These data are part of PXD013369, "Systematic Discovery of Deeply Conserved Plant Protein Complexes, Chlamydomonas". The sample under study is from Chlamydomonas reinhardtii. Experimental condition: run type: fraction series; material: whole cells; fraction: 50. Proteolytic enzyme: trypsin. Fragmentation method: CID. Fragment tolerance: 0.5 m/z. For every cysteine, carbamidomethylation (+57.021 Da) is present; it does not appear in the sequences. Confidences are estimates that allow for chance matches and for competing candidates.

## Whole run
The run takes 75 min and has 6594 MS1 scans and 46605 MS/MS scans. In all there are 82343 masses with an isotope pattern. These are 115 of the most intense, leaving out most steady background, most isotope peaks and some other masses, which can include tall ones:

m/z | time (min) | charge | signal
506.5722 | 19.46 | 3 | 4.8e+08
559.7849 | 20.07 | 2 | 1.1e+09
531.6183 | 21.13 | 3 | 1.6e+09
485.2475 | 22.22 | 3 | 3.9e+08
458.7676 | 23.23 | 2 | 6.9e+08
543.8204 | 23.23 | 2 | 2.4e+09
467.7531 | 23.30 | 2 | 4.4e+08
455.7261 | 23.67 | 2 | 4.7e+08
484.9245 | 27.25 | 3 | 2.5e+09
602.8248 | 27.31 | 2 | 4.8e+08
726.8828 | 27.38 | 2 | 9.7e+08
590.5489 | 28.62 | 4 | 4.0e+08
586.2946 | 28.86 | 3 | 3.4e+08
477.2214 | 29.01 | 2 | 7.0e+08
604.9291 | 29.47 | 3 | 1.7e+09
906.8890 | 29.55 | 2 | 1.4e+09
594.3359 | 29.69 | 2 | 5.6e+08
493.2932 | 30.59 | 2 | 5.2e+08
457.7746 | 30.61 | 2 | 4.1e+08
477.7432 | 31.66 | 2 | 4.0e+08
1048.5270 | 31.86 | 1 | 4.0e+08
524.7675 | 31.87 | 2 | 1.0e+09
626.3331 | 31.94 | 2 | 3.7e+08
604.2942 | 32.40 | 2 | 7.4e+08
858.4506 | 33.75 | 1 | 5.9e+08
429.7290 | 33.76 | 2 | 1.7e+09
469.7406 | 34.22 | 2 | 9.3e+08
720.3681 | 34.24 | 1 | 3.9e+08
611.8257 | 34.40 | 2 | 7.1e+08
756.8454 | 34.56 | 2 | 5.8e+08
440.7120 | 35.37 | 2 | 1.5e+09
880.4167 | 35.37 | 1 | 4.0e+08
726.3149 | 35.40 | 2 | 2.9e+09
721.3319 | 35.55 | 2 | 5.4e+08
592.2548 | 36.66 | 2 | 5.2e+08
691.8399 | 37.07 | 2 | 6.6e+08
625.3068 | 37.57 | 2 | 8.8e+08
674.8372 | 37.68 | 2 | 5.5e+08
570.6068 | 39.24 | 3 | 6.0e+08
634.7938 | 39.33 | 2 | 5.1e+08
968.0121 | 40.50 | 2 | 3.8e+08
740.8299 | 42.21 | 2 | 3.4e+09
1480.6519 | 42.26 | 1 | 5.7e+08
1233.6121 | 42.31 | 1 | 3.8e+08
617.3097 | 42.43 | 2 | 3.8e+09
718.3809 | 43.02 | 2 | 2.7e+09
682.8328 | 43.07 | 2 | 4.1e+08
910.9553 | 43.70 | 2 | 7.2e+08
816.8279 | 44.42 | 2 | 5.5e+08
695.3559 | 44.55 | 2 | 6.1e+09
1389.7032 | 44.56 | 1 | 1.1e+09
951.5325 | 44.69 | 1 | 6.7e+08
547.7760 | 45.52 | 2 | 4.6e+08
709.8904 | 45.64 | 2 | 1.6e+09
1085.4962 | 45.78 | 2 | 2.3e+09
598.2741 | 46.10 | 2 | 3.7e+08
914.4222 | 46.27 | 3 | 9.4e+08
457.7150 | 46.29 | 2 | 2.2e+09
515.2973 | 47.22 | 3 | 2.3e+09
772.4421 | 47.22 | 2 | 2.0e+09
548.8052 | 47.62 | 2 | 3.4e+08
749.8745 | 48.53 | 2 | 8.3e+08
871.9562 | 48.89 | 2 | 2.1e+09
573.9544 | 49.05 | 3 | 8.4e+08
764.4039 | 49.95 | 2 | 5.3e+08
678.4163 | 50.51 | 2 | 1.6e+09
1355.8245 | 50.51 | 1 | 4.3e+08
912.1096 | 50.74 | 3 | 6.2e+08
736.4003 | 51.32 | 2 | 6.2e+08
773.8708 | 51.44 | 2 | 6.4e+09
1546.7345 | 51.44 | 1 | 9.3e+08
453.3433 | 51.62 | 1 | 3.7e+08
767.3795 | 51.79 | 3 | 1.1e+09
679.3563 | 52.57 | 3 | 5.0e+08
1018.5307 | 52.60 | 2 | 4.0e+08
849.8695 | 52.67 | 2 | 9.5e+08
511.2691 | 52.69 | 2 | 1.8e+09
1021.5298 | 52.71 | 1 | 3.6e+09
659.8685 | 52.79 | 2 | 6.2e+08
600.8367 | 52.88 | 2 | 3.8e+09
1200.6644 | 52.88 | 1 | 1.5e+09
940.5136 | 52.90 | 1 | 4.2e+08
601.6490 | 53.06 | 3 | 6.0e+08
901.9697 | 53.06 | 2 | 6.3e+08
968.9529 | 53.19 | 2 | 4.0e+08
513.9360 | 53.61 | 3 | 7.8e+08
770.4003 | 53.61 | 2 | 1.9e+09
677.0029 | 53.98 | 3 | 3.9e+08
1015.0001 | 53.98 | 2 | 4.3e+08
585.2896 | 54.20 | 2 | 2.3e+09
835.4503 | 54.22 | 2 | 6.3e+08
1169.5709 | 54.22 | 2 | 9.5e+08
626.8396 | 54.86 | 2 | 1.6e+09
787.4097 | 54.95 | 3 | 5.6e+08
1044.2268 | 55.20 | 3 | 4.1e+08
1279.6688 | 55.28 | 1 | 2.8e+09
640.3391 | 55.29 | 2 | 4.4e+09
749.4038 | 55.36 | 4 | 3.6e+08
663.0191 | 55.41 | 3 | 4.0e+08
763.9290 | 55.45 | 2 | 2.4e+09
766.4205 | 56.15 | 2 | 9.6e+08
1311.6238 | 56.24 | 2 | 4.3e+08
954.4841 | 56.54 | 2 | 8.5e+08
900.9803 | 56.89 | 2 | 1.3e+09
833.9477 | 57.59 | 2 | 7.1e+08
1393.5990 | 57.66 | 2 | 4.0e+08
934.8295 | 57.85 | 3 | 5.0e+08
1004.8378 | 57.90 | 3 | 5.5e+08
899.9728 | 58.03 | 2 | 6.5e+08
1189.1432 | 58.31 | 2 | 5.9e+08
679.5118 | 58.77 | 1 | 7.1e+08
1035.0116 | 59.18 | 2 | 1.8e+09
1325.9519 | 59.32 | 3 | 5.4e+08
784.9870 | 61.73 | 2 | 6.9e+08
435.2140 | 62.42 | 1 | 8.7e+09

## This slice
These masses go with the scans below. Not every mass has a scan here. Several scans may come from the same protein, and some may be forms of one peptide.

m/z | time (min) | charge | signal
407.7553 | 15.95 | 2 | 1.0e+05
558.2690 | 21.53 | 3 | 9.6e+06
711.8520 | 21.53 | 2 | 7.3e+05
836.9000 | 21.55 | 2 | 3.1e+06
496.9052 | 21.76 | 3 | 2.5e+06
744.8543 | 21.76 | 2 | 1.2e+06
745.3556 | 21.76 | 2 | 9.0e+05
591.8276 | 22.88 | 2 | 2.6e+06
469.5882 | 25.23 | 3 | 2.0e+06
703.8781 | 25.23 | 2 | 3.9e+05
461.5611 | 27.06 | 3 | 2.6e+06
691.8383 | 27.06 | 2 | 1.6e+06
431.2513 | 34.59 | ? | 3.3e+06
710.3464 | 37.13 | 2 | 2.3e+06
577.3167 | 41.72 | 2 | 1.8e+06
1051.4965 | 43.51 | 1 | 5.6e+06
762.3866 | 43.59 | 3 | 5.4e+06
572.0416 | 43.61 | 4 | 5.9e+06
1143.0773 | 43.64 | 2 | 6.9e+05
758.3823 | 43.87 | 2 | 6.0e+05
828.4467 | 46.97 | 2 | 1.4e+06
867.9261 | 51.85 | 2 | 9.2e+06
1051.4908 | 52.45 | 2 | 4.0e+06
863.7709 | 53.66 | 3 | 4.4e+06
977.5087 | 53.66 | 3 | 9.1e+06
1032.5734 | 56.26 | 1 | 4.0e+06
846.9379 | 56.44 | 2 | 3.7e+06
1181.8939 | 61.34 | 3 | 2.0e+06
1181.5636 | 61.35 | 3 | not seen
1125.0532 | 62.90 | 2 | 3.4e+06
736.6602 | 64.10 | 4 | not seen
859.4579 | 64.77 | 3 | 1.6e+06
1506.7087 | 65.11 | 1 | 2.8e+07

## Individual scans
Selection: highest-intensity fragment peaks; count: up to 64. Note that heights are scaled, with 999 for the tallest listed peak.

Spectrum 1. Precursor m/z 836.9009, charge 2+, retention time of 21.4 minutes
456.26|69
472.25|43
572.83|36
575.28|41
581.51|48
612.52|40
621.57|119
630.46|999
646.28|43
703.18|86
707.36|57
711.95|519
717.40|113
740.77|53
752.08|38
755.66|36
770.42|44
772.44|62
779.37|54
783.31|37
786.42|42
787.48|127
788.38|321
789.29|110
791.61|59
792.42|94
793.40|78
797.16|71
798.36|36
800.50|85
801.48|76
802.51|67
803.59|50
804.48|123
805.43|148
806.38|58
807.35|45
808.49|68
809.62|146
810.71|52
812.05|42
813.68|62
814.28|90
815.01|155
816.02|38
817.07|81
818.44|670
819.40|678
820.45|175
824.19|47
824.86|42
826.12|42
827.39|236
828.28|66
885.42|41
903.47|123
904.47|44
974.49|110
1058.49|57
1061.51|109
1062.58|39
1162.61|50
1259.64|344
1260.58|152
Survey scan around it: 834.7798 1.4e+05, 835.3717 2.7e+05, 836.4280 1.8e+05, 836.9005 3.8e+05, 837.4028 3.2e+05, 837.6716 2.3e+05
Suggested sequence: SYYPTSADASNVNKR 0.99
Assigned peaks:
- y6, 717.40
- y7 +A, 788.38
- y8 +D, 903.47
- y9 +A, 974.49
- y10 +S, 1061.51
- y11 +T, 1162.61
- y12 +P, 1259.64
- y13²⁺ +Y, 711.95
- y5 or y12²⁺, 630.46
- y7 13C, 789.29
- y8 13C, 904.47
- y10 13C, 1062.58
- y12 13C, 1260.58

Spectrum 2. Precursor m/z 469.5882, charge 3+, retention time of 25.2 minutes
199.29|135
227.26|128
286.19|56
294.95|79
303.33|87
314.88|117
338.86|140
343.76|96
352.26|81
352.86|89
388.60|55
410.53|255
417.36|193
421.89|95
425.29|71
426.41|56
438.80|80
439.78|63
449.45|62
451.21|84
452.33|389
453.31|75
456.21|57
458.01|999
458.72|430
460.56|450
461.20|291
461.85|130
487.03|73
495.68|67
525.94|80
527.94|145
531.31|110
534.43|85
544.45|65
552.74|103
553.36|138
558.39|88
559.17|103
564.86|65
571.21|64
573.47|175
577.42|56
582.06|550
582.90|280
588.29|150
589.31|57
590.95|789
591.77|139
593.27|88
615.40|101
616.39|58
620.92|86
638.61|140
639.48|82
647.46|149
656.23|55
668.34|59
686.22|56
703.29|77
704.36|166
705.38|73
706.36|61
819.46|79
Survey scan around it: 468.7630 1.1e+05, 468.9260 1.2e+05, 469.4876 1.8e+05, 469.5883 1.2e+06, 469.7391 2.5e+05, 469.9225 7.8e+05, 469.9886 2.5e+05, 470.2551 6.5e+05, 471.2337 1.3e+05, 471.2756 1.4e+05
Suggested sequence: LLLHGGLDGNNQR 0.99
Assigned peaks:
- y2 +QR, 303.33
- y3 +N, 417.36
- y4 +N, 531.31
- y5 +G, 588.29
- y6 +D, 703.29
- y6²⁺, 352.26
- y11²⁺, 590.95
- y12²⁺ +L, 647.46
- b2 +LL, 227.26
- b7, 704.36
- b8 +D, 819.46
- b8²⁺, 410.53
- b9²⁺ +G, 438.80
- b11²⁺ +NN, 552.74
- y11-H2O²⁺, 582.06
- a2, 199.29
- b5 or y10²⁺, 534.43
- y5 13C, 589.31
- b7 13C, 705.38

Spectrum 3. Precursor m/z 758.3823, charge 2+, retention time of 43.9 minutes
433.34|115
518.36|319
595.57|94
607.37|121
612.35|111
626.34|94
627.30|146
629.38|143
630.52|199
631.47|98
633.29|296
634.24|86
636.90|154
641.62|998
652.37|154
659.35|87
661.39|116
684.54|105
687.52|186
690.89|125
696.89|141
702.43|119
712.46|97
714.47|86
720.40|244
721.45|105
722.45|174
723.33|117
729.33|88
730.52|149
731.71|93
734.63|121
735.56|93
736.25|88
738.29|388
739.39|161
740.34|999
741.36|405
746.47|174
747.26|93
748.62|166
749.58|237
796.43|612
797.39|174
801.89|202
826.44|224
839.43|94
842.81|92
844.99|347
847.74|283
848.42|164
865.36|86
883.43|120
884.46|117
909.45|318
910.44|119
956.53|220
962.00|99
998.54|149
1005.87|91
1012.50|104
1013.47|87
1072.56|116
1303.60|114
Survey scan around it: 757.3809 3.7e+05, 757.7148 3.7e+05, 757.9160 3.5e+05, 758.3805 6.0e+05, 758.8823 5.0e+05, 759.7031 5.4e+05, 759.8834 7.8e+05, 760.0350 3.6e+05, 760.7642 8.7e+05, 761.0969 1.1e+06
Suggested sequence: LVSSGYIYDPVM[Oxidation]R 0.98
Assigned peaks:
- y4, 518.36
- y5 +D, 633.29
- y6 +Y, 796.43
- y7 +I, 909.45
- y8 +Y, 1072.56
- y11 +SSG, 1303.60
- y11²⁺, 652.37
- b6, 607.37
- b7 +I, 720.40
- b8 +Y, 883.43
- b9 +D, 998.54
- b7-H2O, 702.43
- b8-H2O, 865.36
- p-H2O²⁺, 749.58
- y5 13C, 634.24
- b7 13C, 721.45
- y6 13C, 797.39
- y7 13C, 910.44

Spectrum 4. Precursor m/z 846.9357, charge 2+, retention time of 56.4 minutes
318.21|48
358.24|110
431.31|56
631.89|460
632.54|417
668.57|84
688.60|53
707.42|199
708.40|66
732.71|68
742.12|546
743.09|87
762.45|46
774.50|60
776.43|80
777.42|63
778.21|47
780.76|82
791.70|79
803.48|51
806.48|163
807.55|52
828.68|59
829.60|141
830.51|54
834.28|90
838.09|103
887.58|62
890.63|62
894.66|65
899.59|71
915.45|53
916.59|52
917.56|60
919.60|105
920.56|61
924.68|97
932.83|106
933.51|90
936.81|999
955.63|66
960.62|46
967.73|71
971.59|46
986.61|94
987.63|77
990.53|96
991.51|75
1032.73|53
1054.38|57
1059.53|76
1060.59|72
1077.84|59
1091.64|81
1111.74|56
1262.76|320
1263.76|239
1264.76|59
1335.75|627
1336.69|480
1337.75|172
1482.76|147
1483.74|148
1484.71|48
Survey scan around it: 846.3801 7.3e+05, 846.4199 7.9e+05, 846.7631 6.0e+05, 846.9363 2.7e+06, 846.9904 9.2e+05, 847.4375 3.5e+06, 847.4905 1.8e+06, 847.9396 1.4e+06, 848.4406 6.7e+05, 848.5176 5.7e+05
Suggested sequence: PIFPFTAIVGQDEMK 0.99
Assigned peaks:
- y6, 707.42
- y7 +V, 806.48
- y8 +I, 919.60
- y9 +A, 990.53
- y10 +T, 1091.64
- y12 +PF, 1335.75
- y12²⁺, 668.57
- y13 +F, 1482.76
- y13²⁺, 742.12
- b3 +PIF, 358.24
- b7, 774.50
- b8 +I, 887.58
- b9 +V, 986.61
- p-H2O²⁺, 838.09
- y6 13C, 708.40
- y7 13C, 807.55
- y8 13C, 920.56
- y9 13C, 991.51
- y12 13C, 1336.69
- y13 13C, 1483.74

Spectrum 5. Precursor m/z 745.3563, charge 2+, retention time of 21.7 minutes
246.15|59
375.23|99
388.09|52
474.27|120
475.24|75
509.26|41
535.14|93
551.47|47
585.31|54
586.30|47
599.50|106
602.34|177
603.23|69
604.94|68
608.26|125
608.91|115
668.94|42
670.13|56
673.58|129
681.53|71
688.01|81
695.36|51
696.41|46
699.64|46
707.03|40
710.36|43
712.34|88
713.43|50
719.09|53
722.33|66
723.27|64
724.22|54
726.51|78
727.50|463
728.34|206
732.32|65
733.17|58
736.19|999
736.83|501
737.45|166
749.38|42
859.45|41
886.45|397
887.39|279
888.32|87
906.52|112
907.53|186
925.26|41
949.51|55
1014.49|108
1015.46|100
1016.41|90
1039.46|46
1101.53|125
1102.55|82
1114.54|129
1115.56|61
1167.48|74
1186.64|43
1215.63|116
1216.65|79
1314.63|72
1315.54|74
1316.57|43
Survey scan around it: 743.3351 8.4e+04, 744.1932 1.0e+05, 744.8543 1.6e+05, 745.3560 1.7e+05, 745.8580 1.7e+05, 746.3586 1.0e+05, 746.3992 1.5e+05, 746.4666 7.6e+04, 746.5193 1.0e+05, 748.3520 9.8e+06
Suggested sequence: CLNSQHFQVAER with an M+1 precursor 0.99
Assigned peaks:
- y3 +AER, 375.23
- y4 +V, 474.27
- y5 +Q, 602.34
- y6 +F, 749.38
- y7 +H, 886.45
- y8 +Q, 1014.49
- y9 +S, 1101.53
- y9²⁺, 551.47
- y10 +N, 1215.63
- y10²⁺, 608.26
- b3 +CLN, 388.09
- b4 +S, 475.24
- b5 +Q, 603.23
- b8 +HFQ, 1015.46
- b9 +V, 1114.54
- b11 +AE, 1314.63
- y6-NH3, 732.32
- y10-H2O²⁺, 599.50
- b6-H2O, 722.33
- b10-H2O, 1167.48
- a2, 246.15
- a6, 712.34
- a7, 859.45
- p-H2O²⁺, 736.19
- p-NH3²⁺, 736.83
- y9 13C, 1102.55
- b9 13C, 1115.56
- y10 13C, 1216.65
- b11 13C, 1315.54

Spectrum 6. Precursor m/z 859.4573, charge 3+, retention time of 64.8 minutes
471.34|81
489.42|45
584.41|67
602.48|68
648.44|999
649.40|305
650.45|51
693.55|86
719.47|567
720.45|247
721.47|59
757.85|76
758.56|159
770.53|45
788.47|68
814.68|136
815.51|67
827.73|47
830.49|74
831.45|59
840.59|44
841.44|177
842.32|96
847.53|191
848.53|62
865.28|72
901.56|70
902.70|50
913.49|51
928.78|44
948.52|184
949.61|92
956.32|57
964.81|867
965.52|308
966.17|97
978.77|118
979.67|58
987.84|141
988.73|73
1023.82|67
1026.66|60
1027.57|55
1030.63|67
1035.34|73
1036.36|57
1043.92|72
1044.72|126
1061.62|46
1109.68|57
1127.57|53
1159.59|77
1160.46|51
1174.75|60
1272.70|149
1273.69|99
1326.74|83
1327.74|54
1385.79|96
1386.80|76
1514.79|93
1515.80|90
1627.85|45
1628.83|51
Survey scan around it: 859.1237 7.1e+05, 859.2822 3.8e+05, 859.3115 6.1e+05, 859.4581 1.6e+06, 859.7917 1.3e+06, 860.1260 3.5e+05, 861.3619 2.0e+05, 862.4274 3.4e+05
Suggested sequence: EVLFLGELEEILELTQAPEFQK with an M+1 precursor 0.99
Assigned peaks:
- y5, 648.44
- y6 +A, 719.47
- y7 +Q, 847.53
- y8 +T, 948.52
- y9 +L, 1061.62
- y17²⁺, 987.84
- b4, 489.42
- b5 +L, 602.48
- b7 +GE, 788.47
- b8 +L, 901.56
- b9 +E, 1030.63
- b10 +E, 1159.59
- b11 +I, 1272.70
- b12 +L, 1385.79
- b12²⁺, 693.55
- b13 +E, 1514.79
- b13²⁺, 757.85
- b14 +L, 1627.85
- b14²⁺, 814.68
- b17²⁺ +TQA, 964.81
- y7-NH3, 830.49
- y17-H2O²⁺, 978.77
- b4-H2O, 471.34
- b5-H2O, 584.41
- b7-H2O, 770.53
- y5 13C, 649.40
- y6 13C, 720.45
- y7 13C, 848.53
- b8 13C, 902.70
- y8 13C, 949.61
- b10 13C, 1160.46
- b11 13C, 1273.69
- b12 13C, 1386.80
- b13 13C, 1515.80
- b14 13C, 1628.83

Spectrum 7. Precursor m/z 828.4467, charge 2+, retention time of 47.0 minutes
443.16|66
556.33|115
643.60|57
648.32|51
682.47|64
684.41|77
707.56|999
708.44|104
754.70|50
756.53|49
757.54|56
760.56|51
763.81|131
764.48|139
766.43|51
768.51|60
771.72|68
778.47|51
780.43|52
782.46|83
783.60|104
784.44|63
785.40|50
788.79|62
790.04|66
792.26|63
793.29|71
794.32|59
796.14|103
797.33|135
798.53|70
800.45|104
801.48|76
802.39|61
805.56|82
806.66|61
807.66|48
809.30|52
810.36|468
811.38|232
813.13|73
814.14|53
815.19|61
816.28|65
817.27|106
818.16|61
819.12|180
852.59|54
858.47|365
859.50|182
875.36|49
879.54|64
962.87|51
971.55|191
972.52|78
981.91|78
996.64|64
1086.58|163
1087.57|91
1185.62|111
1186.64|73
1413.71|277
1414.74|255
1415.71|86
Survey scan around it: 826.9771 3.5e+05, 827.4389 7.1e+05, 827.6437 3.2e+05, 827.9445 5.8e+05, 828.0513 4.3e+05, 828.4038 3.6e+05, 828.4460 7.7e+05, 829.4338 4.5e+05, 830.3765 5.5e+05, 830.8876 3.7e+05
Suggested sequence: KIPMVDLPLGATEDR with an M+1 precursor 0.99
Assigned peaks:
- y6, 648.32
- y8 +PL, 858.47
- y9 +L, 971.55
- y10 +D, 1086.58
- y11 +V, 1185.62
- y13 +PM, 1413.71
- y13²⁺, 707.56
- y14²⁺ +I, 763.81
- b6, 684.41
- b7 +L, 797.33
- b7-NH3, 780.43
- p-H2O²⁺, 819.12
- y8 13C, 859.50
- y9 13C, 972.52
- y10 13C, 1087.57
- y11 13C, 1186.64
- y13 13C, 1414.74

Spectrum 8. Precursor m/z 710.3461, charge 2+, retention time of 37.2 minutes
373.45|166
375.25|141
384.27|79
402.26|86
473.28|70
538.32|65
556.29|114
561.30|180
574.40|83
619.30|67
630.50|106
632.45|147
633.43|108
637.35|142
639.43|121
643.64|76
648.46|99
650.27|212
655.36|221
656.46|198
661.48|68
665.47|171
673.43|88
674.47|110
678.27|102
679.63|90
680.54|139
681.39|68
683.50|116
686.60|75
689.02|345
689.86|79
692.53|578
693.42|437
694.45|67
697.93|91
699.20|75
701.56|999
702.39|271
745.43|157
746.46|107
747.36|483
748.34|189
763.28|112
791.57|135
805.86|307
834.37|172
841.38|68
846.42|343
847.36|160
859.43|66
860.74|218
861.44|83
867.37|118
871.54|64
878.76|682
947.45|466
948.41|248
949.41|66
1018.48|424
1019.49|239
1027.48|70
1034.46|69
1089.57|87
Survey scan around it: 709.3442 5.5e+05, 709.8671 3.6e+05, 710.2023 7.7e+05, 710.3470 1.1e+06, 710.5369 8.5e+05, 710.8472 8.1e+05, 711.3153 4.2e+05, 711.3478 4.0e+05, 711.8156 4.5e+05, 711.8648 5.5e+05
Suggested sequence: AASTAATVDAWAER 0.99
Assigned peaks:
- y3 +AER, 375.25
- y4 +W, 561.30
- y5 +A, 632.45
- y6 +D, 747.36
- y7 +V, 846.42
- y8 +T, 947.45
- y9 +A, 1018.48
- y10 +A, 1089.57
- y12²⁺ +ST, 639.43
- b5, 402.26
- b6 +A, 473.28
- b7 +T, 574.40
- b8 +V, 673.43
- b10 +DA, 859.43
- b5-H2O, 384.27
- b7-H2O, 556.29
- b8-H2O, 655.36
- b10-H2O, 841.38
- b11-H2O, 1027.48
- p-H2O²⁺, 701.56
- y6 13C, 748.34
- y7 13C, 847.36
- y8 13C, 948.41
- y9 13C, 1019.49

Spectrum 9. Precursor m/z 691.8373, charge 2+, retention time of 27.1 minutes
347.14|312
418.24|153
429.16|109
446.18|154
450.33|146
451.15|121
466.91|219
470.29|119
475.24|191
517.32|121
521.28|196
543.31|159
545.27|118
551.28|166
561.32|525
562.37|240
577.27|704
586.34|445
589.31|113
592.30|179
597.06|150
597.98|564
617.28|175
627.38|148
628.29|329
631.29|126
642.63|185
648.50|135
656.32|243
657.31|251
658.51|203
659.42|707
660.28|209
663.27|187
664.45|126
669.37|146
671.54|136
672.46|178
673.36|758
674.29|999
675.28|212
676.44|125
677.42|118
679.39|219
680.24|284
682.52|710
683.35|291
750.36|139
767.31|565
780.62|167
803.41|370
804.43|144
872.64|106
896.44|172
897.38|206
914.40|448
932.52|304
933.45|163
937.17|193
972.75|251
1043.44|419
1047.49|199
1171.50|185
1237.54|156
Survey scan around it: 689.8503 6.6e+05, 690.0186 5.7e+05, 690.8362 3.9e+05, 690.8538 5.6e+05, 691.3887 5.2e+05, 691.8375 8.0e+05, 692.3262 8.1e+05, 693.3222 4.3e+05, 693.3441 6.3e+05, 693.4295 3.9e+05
Suggested sequence: STFDENPAAFRK 0.99
Assigned peaks:
- y3 +FRK, 450.33
- y4 +A, 521.28
- y5 +A, 592.30
- y7 +NP, 803.41
- y8 +E, 932.52
- y8²⁺, 466.91
- y9 +D, 1047.49
- y10²⁺ +F, 597.98
- y11²⁺ +T, 648.50
- p-H2O²⁺, 682.52
- y7 13C, 804.43

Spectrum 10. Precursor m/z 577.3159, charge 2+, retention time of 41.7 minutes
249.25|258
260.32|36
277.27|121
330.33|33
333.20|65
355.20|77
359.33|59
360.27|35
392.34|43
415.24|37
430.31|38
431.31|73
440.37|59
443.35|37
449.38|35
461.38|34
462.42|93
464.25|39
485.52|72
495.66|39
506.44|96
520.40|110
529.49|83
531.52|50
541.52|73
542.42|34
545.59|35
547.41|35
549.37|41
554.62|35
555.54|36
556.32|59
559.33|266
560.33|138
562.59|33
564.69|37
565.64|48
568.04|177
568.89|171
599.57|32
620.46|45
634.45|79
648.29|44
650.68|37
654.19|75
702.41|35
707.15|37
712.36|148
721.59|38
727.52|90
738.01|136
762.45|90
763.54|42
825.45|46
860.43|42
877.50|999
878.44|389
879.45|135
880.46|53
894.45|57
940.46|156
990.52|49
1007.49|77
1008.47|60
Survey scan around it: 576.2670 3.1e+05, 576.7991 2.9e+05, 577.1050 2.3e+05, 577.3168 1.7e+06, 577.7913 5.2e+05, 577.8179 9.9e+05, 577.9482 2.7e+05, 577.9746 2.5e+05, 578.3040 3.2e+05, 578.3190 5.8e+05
Suggested sequence: YIDQQFVLK 0.99
Assigned peaks:
- y2 +LK, 260.32
- y3 +V, 359.33
- y4 +F, 506.44
- y5 +Q, 634.45
- y6 +Q, 762.45
- y7 +D, 877.50
- b2 +YI, 277.27
- b3 +D, 392.34
- b4 +Q, 520.40
- b5 +Q, 648.29
- b7 +FV, 894.45
- b8 +L, 1007.49
- a2, 249.25
- y6 13C, 763.54
- y7 13C, 878.44
- b8 13C, 1008.47

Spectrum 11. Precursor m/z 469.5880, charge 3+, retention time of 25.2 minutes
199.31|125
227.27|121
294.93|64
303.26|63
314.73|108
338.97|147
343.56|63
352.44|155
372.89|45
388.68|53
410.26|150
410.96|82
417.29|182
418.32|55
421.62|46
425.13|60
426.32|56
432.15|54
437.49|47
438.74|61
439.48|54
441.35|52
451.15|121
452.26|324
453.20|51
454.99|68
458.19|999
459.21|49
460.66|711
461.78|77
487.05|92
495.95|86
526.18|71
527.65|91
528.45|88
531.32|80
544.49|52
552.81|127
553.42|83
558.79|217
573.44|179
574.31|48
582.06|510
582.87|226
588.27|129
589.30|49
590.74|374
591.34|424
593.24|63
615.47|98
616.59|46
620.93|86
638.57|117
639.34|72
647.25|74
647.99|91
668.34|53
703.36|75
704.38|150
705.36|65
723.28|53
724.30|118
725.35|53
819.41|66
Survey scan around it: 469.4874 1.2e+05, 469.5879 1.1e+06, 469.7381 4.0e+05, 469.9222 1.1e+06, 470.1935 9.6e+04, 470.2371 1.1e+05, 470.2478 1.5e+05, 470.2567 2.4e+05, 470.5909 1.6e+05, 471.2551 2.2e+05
The same precursor as scan 2 and at about the same time. Recurring here: that scan's b11²⁺, y2, y3, y4, y5, y6, y6²⁺ and y11²⁺.
Suggested sequence: LLLHGGLDGNNQR 0.99
Assigned peaks:
- y2 +QR, 303.26
- y3 +N, 417.29
- y4 +N, 531.32
- y5 +G, 588.27
- y6 +D, 703.36
- y6²⁺, 352.44
- y11²⁺, 590.74
- b2 +LL, 227.27
- b6, 591.34
- b7 +L, 704.38
- b8 +D, 819.41
- b8²⁺, 410.26
- b9²⁺ +G, 438.74
- b10²⁺ +N, 495.95
- b11²⁺ +N, 552.81
- y3 13C, 418.32
- y5 13C, 589.30
- b7 13C, 705.36

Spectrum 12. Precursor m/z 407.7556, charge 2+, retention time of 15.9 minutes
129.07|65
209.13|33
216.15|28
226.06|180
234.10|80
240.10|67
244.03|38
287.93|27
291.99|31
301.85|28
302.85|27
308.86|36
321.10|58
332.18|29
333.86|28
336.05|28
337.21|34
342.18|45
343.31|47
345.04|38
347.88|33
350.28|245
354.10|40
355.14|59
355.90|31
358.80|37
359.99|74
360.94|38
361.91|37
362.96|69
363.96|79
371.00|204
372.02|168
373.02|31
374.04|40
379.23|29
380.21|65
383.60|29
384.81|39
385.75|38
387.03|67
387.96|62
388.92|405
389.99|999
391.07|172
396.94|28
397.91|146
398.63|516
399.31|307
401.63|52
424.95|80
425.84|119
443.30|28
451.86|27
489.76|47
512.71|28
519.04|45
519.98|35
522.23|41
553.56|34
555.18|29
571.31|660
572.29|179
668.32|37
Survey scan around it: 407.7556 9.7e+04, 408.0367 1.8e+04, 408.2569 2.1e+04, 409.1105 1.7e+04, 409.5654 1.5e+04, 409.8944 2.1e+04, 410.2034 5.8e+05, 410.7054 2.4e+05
Suggested sequence: EISIKPK 0.98
Assigned peaks:
- y2 +PK, 244.03
- b4, 443.30
- b5 +K, 571.31
- y2-H2O, 226.06
- p-H2O²⁺, 398.63

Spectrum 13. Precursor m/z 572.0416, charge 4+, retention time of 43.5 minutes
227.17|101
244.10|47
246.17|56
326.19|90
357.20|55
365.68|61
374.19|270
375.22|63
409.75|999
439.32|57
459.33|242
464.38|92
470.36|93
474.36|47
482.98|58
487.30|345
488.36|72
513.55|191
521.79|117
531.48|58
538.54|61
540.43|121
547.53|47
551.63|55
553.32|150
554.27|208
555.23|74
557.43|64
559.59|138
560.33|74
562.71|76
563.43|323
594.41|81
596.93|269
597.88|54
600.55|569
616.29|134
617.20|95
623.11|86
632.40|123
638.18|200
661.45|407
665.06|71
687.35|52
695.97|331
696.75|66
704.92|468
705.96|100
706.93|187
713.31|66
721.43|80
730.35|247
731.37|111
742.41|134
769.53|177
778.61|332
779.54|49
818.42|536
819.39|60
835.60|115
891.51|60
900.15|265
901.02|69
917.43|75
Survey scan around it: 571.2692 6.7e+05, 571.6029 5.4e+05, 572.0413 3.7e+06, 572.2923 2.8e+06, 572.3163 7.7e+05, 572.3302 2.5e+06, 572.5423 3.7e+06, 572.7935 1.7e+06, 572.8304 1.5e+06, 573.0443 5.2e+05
Suggested sequence: HVTGRPGSWTIESFNELQAR 0.99
Assigned peaks:
- y2 +AR, 246.17
- y3 +Q, 374.19
- y4 +L, 487.30
- y4²⁺, 244.10
- y5 +E, 616.29
- y6 +N, 730.35
- y6²⁺, 365.68
- y7²⁺ +F, 439.32
- b10²⁺, 540.43
- b11²⁺ +I, 596.93
- b12²⁺ +E, 661.45
- b13²⁺ +S, 704.92
- b14²⁺ +F, 778.61
- b15²⁺ +N, 835.60
- b16²⁺ +E, 900.15
- b16³⁺, 600.55
- b17³⁺ +L, 638.18
- y3-NH3, 357.20
- y6-NH3, 713.31
- b7-H2O, 687.35
- b13-H2O²⁺, 695.97
- b14-H2O²⁺, 769.53
- y3 13C, 375.22
- y4 13C, 488.36
- y6 13C, 731.37

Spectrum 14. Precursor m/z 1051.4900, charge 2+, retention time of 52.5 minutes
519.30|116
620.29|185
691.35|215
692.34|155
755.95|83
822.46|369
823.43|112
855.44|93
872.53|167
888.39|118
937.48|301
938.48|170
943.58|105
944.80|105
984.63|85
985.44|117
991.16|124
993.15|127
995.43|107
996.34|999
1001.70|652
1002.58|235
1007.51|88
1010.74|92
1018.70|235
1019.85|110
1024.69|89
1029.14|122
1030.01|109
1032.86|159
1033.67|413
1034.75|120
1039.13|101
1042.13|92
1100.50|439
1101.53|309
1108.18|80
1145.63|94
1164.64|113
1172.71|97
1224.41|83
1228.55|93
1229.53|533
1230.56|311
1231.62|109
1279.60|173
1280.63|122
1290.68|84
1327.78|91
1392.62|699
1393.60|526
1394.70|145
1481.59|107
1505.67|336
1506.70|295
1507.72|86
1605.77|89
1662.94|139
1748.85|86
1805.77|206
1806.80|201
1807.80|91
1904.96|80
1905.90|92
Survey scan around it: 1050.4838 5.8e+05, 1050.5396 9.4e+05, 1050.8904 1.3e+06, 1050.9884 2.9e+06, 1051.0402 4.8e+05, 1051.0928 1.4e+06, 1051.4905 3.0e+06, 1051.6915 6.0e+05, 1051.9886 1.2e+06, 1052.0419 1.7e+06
Suggested sequence: VPVGNELYEYDMATGTWR with an M+1 precursor 0.99
Assigned peaks:
- y4, 519.30
- y5 +T, 620.29
- y7 +MA, 822.46
- y8 +D, 937.48
- y9 +Y, 1100.50
- y10 +E, 1229.53
- y11 +Y, 1392.62
- y12 +L, 1505.67
- y14 +NE, 1748.85
- y15 +G, 1805.77
- y16 +V, 1904.96
- y17²⁺ +P, 1001.70
- b8, 872.53
- b10 +EY, 1164.64
- b11 +D, 1279.60
- b13 +MA, 1481.59
- b8-NH3, 855.44
- y6 or b7-H2O, 691.35
- p-H2O²⁺, 1042.13
- y7 13C, 823.43
- y8 13C, 938.48
- y9 13C, 1101.53
- y10 13C, 1230.56
- b11 13C, 1280.63
- y11 13C, 1393.60
- y12 13C, 1506.70
- y15 13C, 1806.80
- y16 13C, 1905.90

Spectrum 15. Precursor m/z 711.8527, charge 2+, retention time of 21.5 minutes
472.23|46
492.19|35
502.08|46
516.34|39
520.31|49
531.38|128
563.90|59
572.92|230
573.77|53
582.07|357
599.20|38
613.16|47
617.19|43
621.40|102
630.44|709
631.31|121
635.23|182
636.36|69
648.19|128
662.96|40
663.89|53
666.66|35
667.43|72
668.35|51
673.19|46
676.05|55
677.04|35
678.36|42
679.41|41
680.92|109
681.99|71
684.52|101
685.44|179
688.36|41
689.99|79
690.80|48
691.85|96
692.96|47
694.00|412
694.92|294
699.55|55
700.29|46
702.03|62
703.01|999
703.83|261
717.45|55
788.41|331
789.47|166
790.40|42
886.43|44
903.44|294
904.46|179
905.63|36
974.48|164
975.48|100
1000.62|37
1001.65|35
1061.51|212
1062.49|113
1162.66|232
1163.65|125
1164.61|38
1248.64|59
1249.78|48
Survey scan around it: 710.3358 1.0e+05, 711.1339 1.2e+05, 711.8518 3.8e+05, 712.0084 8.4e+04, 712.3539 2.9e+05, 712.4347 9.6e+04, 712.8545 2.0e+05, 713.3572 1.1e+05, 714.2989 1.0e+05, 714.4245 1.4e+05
Compared with scan 1, the neutral mass is about 250.10 Da lighter. The two peak together, so the shorter may have broken off the longer in the ion source. Shared peaks include that scan's y6, y7, y8, y9, y10 and y11.
Suggested sequence: YPTSADASNVNKR 0.99
Assigned peaks:
- y4, 516.34
- y6 +SN, 717.45
- y7 +A, 788.41
- y8 +D, 903.44
- y9 +A, 974.48
- y10 +S, 1061.51
- y10²⁺, 531.38
- y11 +T, 1162.66
- y11²⁺, 582.07
- b5, 520.31
- b6 +D, 635.23
- b12, 1248.64
- y6-NH3, 700.29
- y8-NH3, 886.43
- y11-H2O²⁺, 572.92
- y12-H2O²⁺, 621.40
- b6-H2O, 617.19
- b7-H2O, 688.36
- a5, 492.19
- y5 or y12²⁺, 630.44
- p-H2O²⁺, 703.01
- b6 13C, 636.36
- y7 13C, 789.47
- y8 13C, 904.46
- y9 13C, 975.48
- y10 13C, 1062.49
- y11 13C, 1163.65
- b12 13C, 1249.78

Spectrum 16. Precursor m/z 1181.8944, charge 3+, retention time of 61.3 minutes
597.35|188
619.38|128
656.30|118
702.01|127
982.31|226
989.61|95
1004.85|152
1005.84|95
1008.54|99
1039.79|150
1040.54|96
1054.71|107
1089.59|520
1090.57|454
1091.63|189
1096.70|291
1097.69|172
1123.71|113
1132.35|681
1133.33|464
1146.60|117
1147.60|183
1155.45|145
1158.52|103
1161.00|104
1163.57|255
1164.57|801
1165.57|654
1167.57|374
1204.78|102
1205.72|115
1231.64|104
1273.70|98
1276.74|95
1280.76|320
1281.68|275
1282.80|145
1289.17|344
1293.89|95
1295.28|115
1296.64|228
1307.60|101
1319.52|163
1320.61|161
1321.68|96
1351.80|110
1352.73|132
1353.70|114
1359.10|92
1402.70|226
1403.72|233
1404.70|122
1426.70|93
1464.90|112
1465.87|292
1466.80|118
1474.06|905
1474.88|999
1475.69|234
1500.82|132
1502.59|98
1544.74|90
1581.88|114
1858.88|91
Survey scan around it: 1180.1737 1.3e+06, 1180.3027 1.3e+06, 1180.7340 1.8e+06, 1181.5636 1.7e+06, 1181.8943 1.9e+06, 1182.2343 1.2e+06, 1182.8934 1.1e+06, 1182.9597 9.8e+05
Suggested sequence: ALADLLPEMQVVANDPFNSDPTDPELMSEEVR with an M+1 precursor 0.35; ALADLLPEMQVVANDPFN[Deamidated]SDPTDPELMSEEVR 0.25; ALADLLPEMQVVAN[Deamidated]DPFNSDPTDPELMSEEVR 0.20; another sequence or form 0.20
Assigned peaks (first sequence):
- y5, 619.38
- y9, 1089.59
- y12 +PTD, 1402.70
- y12²⁺, 702.01
- y17²⁺, 982.31
- y18²⁺ +D, 1039.79
- y19²⁺ +N, 1096.70
- y20²⁺ +A, 1132.35
- y23²⁺ +QVV, 1295.28
- y26²⁺ +PEM, 1474.06
- b6, 597.35
- b12, 1280.76
- b13 +A, 1351.80
- b14 +N, 1465.87
- y26-H2O²⁺, 1464.90
- b11-H2O, 1163.57
- b11-NH3, 1164.57
- y9 13C, 1090.57
- b11-NH3 13C, 1165.57
- b12 13C, 1281.68
- y12 13C, 1403.72
- b14 13C, 1466.80

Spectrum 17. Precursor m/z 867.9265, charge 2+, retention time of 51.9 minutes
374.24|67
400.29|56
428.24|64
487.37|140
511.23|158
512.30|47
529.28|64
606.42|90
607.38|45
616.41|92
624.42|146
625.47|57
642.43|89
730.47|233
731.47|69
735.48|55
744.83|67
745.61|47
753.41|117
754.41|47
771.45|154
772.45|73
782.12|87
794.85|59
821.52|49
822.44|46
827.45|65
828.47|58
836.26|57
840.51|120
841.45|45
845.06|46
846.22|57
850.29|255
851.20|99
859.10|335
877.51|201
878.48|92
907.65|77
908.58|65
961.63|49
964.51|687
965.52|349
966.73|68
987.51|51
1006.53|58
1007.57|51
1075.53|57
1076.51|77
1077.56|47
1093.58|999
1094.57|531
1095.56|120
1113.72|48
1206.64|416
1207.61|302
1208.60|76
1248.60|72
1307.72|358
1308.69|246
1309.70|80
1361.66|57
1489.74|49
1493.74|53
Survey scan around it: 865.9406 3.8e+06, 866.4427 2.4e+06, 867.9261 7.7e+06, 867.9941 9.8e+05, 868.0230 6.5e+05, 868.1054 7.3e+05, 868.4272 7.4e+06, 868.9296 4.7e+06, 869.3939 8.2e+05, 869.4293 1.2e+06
Compared with scan 13, the neutral mass is about 550.30 Da lighter. Shared peaks include scan 13's y3, y4, y5 and y6.
Suggested sequence: PGSWTIESFNELQAR 0.99
Assigned peaks:
- y3 +QAR, 374.24
- y4 +L, 487.37
- y5 +E, 616.41
- y6 +N, 730.47
- y7 +F, 877.51
- y8 +S, 964.51
- y9 +E, 1093.58
- y10 +I, 1206.64
- y11 +T, 1307.72
- y12 +W, 1493.74
- b4, 428.24
- b5 +T, 529.28
- b6 +I, 642.43
- b7 +E, 771.45
- b11, 1248.60
- b12 +L, 1361.66
- b13 +Q, 1489.74
- y9-H2O, 1075.53
- y9-NH3, 1076.51
- y13-H2O²⁺, 782.12
- b5-H2O, 511.23
- b6-H2O, 624.42
- b7-H2O, 753.41
- b8-H2O, 840.51
- b9-H2O, 987.51
- a4, 400.29
- p-H2O²⁺, 859.10
- b6-H2O 13C, 625.47
- y6 13C, 731.47
- b7 13C, 772.45
- y7 13C, 878.48
- y8 13C, 965.52
- y9-NH3 13C, 1077.56
- y9 13C, 1094.57
- y10 13C, 1207.61
- y11 13C, 1308.69

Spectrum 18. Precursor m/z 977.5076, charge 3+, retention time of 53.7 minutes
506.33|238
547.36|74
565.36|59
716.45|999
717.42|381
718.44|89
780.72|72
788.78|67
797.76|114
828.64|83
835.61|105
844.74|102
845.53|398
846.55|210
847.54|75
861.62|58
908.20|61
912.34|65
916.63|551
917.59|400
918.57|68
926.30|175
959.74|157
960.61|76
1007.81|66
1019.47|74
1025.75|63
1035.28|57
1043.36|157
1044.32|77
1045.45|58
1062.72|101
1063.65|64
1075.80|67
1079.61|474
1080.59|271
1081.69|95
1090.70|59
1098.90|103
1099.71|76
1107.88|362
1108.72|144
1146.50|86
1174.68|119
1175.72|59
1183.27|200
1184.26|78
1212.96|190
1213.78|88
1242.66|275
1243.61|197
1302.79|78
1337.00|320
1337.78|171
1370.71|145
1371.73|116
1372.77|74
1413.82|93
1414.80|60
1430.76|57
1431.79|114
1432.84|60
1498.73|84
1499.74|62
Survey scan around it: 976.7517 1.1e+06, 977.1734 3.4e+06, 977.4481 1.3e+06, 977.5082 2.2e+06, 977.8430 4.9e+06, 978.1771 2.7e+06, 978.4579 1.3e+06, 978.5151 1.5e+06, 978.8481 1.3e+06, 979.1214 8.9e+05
Suggested sequence: EKPPLPAINEQTLQQYYAEPLPSFR with an M+1 precursor 0.80; another sequence or form 0.20
Assigned peaks:
- y4, 506.33
- y6 +PL, 716.45
- y7 +E, 845.53
- y8 +A, 916.63
- y9 +Y, 1079.61
- y10 +Y, 1242.66
- y11 +Q, 1370.71
- y12 +Q, 1498.73
- y20²⁺, 1183.27
- y23²⁺ +PPL, 1337.00
- b5, 565.36
- b9, 960.61
- b13, 1431.79
- b14²⁺ +Q, 780.72
- b15²⁺ +Q, 844.74
- b16²⁺ +Y, 926.30
- b17²⁺ +Y, 1007.81
- b18²⁺ +A, 1043.36
- b19²⁺ +E, 1107.88
- b21²⁺ +PL, 1212.96
- b5-H2O, 547.36
- b13-H2O, 1413.82
- b15-H2O²⁺, 835.61
- y6 13C, 717.42
- y8 13C, 917.59
- y9 13C, 1080.59
- y10 13C, 1243.61
- y11 13C, 1371.73
- b13 13C, 1432.84
- y12 13C, 1499.74

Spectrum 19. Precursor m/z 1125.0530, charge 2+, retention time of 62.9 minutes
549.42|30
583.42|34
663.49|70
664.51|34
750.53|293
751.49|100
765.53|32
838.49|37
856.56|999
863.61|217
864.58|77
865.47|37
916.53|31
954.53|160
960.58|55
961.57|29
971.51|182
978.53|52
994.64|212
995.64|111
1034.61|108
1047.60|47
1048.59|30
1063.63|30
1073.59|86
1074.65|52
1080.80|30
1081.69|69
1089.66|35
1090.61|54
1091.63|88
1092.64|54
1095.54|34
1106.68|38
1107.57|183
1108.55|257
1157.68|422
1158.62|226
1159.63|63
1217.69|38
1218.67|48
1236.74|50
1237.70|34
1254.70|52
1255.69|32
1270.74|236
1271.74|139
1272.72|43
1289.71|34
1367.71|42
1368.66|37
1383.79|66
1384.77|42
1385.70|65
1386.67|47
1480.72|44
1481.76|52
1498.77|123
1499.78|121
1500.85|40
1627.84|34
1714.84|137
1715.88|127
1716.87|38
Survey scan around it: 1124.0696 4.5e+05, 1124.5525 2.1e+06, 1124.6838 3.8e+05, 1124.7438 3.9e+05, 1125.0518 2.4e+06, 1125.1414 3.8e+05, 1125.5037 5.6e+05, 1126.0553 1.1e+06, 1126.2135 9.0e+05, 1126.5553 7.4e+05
Suggested sequence: FTEGVSEDIIYMLSNNLFR with an M+1 precursor 0.99
Assigned peaks:
- y4, 549.42
- y5 +N, 663.49
- y6 +S, 750.53
- y7 +L, 863.61
- y8 +M, 994.64
- y9 +Y, 1157.68
- y10 +I, 1270.74
- y11 +I, 1383.79
- y13 +ED, 1627.84
- y14 +S, 1714.84
- b8, 865.47
- b9 +I, 978.53
- b10 +I, 1091.63
- b11 +Y, 1254.70
- b12 +M, 1385.70
- b9-H2O, 960.58
- b10-H2O, 1073.59
- b11-H2O, 1236.74
- b12-H2O, 1367.71
- a10, 1063.63
- b13 or y12, 1498.77
- y5 13C, 664.51
- y6 13C, 751.49
- y7 13C, 864.58
- b9-H2O 13C, 961.57
- y8 13C, 995.64
- b10-H2O 13C, 1074.65
- b10 13C, 1092.64
- y9 13C, 1158.62
- b11-H2O 13C, 1237.70
- b11 13C, 1255.69
- y10 13C, 1271.74
- b12-H2O 13C, 1368.66
- y11 13C, 1384.77
- b12 13C, 1386.67
- y14 13C, 1715.88

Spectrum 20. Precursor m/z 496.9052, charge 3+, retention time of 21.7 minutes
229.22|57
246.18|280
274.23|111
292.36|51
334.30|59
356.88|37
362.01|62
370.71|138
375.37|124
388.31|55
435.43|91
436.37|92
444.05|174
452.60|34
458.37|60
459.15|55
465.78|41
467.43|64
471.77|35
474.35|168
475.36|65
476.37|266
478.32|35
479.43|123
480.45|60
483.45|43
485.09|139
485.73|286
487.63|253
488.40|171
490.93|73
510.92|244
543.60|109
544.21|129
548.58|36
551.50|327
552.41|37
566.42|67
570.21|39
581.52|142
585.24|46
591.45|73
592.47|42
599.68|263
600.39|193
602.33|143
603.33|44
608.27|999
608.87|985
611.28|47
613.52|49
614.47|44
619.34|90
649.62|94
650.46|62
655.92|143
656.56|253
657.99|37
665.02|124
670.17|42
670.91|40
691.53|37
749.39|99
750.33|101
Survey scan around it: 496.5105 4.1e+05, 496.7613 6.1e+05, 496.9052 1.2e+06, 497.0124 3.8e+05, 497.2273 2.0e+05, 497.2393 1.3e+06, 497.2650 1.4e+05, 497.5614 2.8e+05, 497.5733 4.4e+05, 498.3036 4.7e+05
Suggested sequence: CLNSQHFQVAER 0.99
Assigned peaks:
- y4, 474.35
- y5 +Q, 602.33
- y6 +F, 749.39
- y9²⁺ +SQH, 551.50
- y10²⁺ +N, 608.27
- y11²⁺ +L, 665.02
- b2 +CL, 274.23
- b3 +N, 388.31
- b6²⁺ +SQH, 370.71
- b11²⁺, 657.99
- a2, 246.18
- y3 or y6²⁺, 375.37

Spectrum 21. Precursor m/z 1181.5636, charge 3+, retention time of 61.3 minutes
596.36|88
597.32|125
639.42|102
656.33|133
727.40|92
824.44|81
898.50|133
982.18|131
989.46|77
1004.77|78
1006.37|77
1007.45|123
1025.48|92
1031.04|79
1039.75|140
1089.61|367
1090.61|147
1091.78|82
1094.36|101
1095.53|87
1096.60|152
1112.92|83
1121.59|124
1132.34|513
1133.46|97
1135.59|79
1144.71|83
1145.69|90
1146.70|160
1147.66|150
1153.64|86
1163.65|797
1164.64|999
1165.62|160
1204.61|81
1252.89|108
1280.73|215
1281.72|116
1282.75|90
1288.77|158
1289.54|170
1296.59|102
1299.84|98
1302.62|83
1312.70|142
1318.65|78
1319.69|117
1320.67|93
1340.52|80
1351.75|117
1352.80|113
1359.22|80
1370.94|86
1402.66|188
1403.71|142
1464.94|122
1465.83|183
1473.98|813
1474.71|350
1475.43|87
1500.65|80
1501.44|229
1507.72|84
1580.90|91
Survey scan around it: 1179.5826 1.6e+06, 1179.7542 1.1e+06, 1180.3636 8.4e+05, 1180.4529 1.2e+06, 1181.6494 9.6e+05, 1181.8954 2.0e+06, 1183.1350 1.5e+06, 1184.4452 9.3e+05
Suggested sequence: ALADLLPEMQVVANDPFNSDPTDPELMSEEVR 0.90
Assigned peaks:
- y9, 1089.61
- y10 +D, 1204.61
- y12 +PT, 1402.66
- y17²⁺, 982.18
- y18²⁺ +D, 1039.75
- y19²⁺ +N, 1096.60
- y20²⁺ +A, 1132.34
- y26²⁺, 1473.98
- b6, 597.32
- b12, 1280.73
- b13 +A, 1351.75
- b14 +N, 1465.83
- b15 +D, 1580.90
- y13-NH3, 1500.65
- b11-H2O, 1163.65
- b11-NH3, 1164.64
- b19-H2O²⁺, 1004.77
- a11, 1153.64
- y9 13C, 1090.61
- b11-NH3 13C, 1165.62
- b12 13C, 1281.72
- b13 13C, 1352.80
- y12 13C, 1403.71

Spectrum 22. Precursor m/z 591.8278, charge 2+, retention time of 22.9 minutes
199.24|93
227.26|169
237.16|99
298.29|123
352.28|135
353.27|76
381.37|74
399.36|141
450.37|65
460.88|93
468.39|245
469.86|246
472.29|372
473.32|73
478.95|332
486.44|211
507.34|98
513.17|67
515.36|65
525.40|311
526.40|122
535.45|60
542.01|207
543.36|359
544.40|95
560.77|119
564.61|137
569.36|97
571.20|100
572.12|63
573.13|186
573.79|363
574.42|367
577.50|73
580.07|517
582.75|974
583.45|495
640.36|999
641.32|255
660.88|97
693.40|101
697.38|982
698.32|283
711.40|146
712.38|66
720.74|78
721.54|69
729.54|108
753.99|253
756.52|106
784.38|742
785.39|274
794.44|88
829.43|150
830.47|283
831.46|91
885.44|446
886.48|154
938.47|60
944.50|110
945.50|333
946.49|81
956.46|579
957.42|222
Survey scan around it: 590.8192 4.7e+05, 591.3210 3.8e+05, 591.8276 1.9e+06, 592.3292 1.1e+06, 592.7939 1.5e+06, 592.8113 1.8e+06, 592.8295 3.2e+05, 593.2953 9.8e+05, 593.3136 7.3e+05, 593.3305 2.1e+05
Suggested sequence: LLATSGPAPAER 0.99
Assigned peaks:
- y4, 472.29
- y6 +PA, 640.36
- y7 +G, 697.38
- y8 +S, 784.38
- y9 +T, 885.44
- y10 +A, 956.46
- y10²⁺, 478.95
- y11²⁺ +L, 535.45
- b2 +LL, 227.26
- b3 +A, 298.29
- b4 +T, 399.36
- b5 +S, 486.44
- b8 +GPA, 711.40
- y10-H2O, 938.47
- b4-H2O, 381.37
- b5-H2O, 468.39
- b8-H2O, 693.40
- a2, 199.24
- a6, 515.36
- b6 or y5, 543.36
- p-H2O²⁺, 582.75
- y4 13C, 473.32
- y6 13C, 641.32
- y7 13C, 698.32
- b8 13C, 712.38
- y8 13C, 785.39
- y9 13C, 886.48
- y10 13C, 957.42

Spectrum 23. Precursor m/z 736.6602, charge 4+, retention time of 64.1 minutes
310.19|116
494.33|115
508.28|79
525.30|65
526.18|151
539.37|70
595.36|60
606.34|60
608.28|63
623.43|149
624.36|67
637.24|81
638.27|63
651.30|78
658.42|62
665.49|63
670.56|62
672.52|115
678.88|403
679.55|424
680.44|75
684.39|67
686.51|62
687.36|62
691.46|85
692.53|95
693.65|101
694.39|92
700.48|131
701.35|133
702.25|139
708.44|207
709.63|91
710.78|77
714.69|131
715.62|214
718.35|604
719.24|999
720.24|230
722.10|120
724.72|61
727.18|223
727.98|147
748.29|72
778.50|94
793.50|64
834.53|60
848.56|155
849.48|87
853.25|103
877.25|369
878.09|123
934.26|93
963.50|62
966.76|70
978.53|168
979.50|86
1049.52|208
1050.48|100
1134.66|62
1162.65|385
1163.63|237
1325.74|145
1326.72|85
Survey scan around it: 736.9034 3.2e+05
Suggested sequence: HNGVAELLEILGSIINGFALPLKEEHK with an M+2 precursor 0.65; another sequence or form 0.35
Assigned peaks:
- y5, 670.56
- y10²⁺, 606.34
- y13²⁺ +ING, 748.29
- y15²⁺ +SI, 848.56
- y16²⁺ +G, 877.25
- b6, 608.28
- b8 +LL, 834.53
- b9 +E, 963.50
- b11²⁺ +IL, 595.36
- y4-NH3, 525.30
- b13-H2O²⁺, 658.42

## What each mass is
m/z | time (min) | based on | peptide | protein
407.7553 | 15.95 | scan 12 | EISIKPK | Uncharacterized protein (A8HWZ6)
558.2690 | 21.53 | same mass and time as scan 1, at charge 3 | SYYPTSADASNVNKR | Uncharacterized protein (A8HWZ6)
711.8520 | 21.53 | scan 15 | YPTSADASNVNKR | Uncharacterized protein (A8HWZ6)
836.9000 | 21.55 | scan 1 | SYYPTSADASNVNKR | Uncharacterized protein (A8HWZ6)
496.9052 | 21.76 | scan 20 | CLNSQHFQVAER | Serine/threonine protein phosphatase 2A regulatory subunit (A8HS05)
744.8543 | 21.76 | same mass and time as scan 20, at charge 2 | CLNSQHFQVAER | Serine/threonine protein phosphatase 2A regulatory subunit (A8HS05)
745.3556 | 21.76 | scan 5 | CLNSQHFQVAER with an M+1 precursor | Serine/threonine protein phosphatase 2A regulatory subunit (A8HS05)
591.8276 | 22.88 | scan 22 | LLATSGPAPAER | Uncharacterized protein (A0A2K3DVE8)
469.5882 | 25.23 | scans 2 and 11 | LLLHGGLDGNNQR | Uncharacterized protein (A0A2K3DVE8)
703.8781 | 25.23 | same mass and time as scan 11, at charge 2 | LLLHGGLDGNNQR | Uncharacterized protein (A0A2K3DVE8)
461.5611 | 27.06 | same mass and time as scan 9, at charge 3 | STFDENPAAFRK | CHLI
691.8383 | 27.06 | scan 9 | STFDENPAAFRK | CHLI
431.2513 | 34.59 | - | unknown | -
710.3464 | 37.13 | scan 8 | AASTAATVDAWAER | RSP3
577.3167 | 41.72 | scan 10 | YIDQQFVLK | Serine/threonine protein phosphatase 2A regulatory subunit (A8HS05)
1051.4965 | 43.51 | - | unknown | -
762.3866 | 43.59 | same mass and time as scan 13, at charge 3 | HVTGRPGSWTIESFNELQAR | Uncharacterized protein (A8HWZ6)
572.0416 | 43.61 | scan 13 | HVTGRPGSWTIESFNELQAR | Uncharacterized protein (A8HWZ6)
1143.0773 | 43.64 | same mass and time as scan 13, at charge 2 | HVTGRPGSWTIESFNELQAR | Uncharacterized protein (A8HWZ6)
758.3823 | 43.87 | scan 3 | LVSSGYIYDPVM[Oxidation]R | RSP3
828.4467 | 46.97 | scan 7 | KIPMVDLPLGATEDR with an M+1 precursor | CHLI
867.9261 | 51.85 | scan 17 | PGSWTIESFNELQAR | Uncharacterized protein (A8HWZ6)
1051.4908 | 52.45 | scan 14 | VPVGNELYEYDMATGTWR with an M+1 precursor | Uncharacterized protein (A0A2K3DVE8)
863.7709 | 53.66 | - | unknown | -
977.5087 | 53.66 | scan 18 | EKPPLPAINEQTLQQYYAEPLPSFR with an M+1 precursor (uncertain) | Serine/threonine protein phosphatase 2A regulatory subunit (A8HS05), if the peptide is right
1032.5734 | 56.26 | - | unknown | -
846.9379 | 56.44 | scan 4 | PIFPFTAIVGQDEMK | CHLI
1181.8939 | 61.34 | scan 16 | ALADLLPEMQVVANDPFNSDPTDPELMSEEVR with an M+1 precursor (only a guess) | CHLI, if the peptide is right
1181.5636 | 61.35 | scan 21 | ALADLLPEMQVVANDPFNSDPTDPELMSEEVR | CHLI
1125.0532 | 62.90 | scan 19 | FTEGVSEDIIYMLSNNLFR with an M+1 precursor | Serine/threonine protein phosphatase 2A regulatory subunit (A8HS05)
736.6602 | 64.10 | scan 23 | HNGVAELLEILGSIINGFALPLKEEHK with an M+2 precursor (uncertain) | Serine/threonine protein phosphatase 2A regulatory subunit (A8HS05), if the peptide is right
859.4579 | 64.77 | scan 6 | EVLFLGELEEILELTQAPEFQK with an M+1 precursor | Serine/threonine protein phosphatase 2A regulatory subunit (A8HS05)
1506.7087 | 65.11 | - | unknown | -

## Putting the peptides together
- Scans 1, 12, 13, 15 and 17: 5 peptides of Uncharacterized protein (CHLRE_06g264350v5, A8HWZ6). These scans cover residues 61-75, 138-157 and 205-211 of its 225 residues.
- Scans 2, 11, 14 and 22: 3 peptides of Uncharacterized protein (CHLRE_03g146447v5, A0A2K3DVE8). These scans cover residues 39-56, 111-122 and 334-346 of its 359 residues.
- Scans 3 and 8: 2 peptides of Flagellar radial spoke protein 3 (RSP3, P12759). These scans cover residues 260-272 and 322-335 of its 516 residues.
- Scans 4, 7, 9 and 21: 4 peptides of Magnesium-chelatase subunit ChlI, chloroplastic (CHLI, Q94FT3). These scans cover residues 77-91, 122-153, 168-182 and 297-308 of its 417 residues. Scan 16 may belong here too.
- Scans 5, 6, 10, 19 and 20: 4 peptides of Serine/threonine protein phosphatase 2A regulatory subunit (CHLRE_13g567800v5, A8HS05). These scans cover residues 129-147, 202-210, 345-366 and 378-389 of its 502 residues. Scans 18 and 23 may belong here too.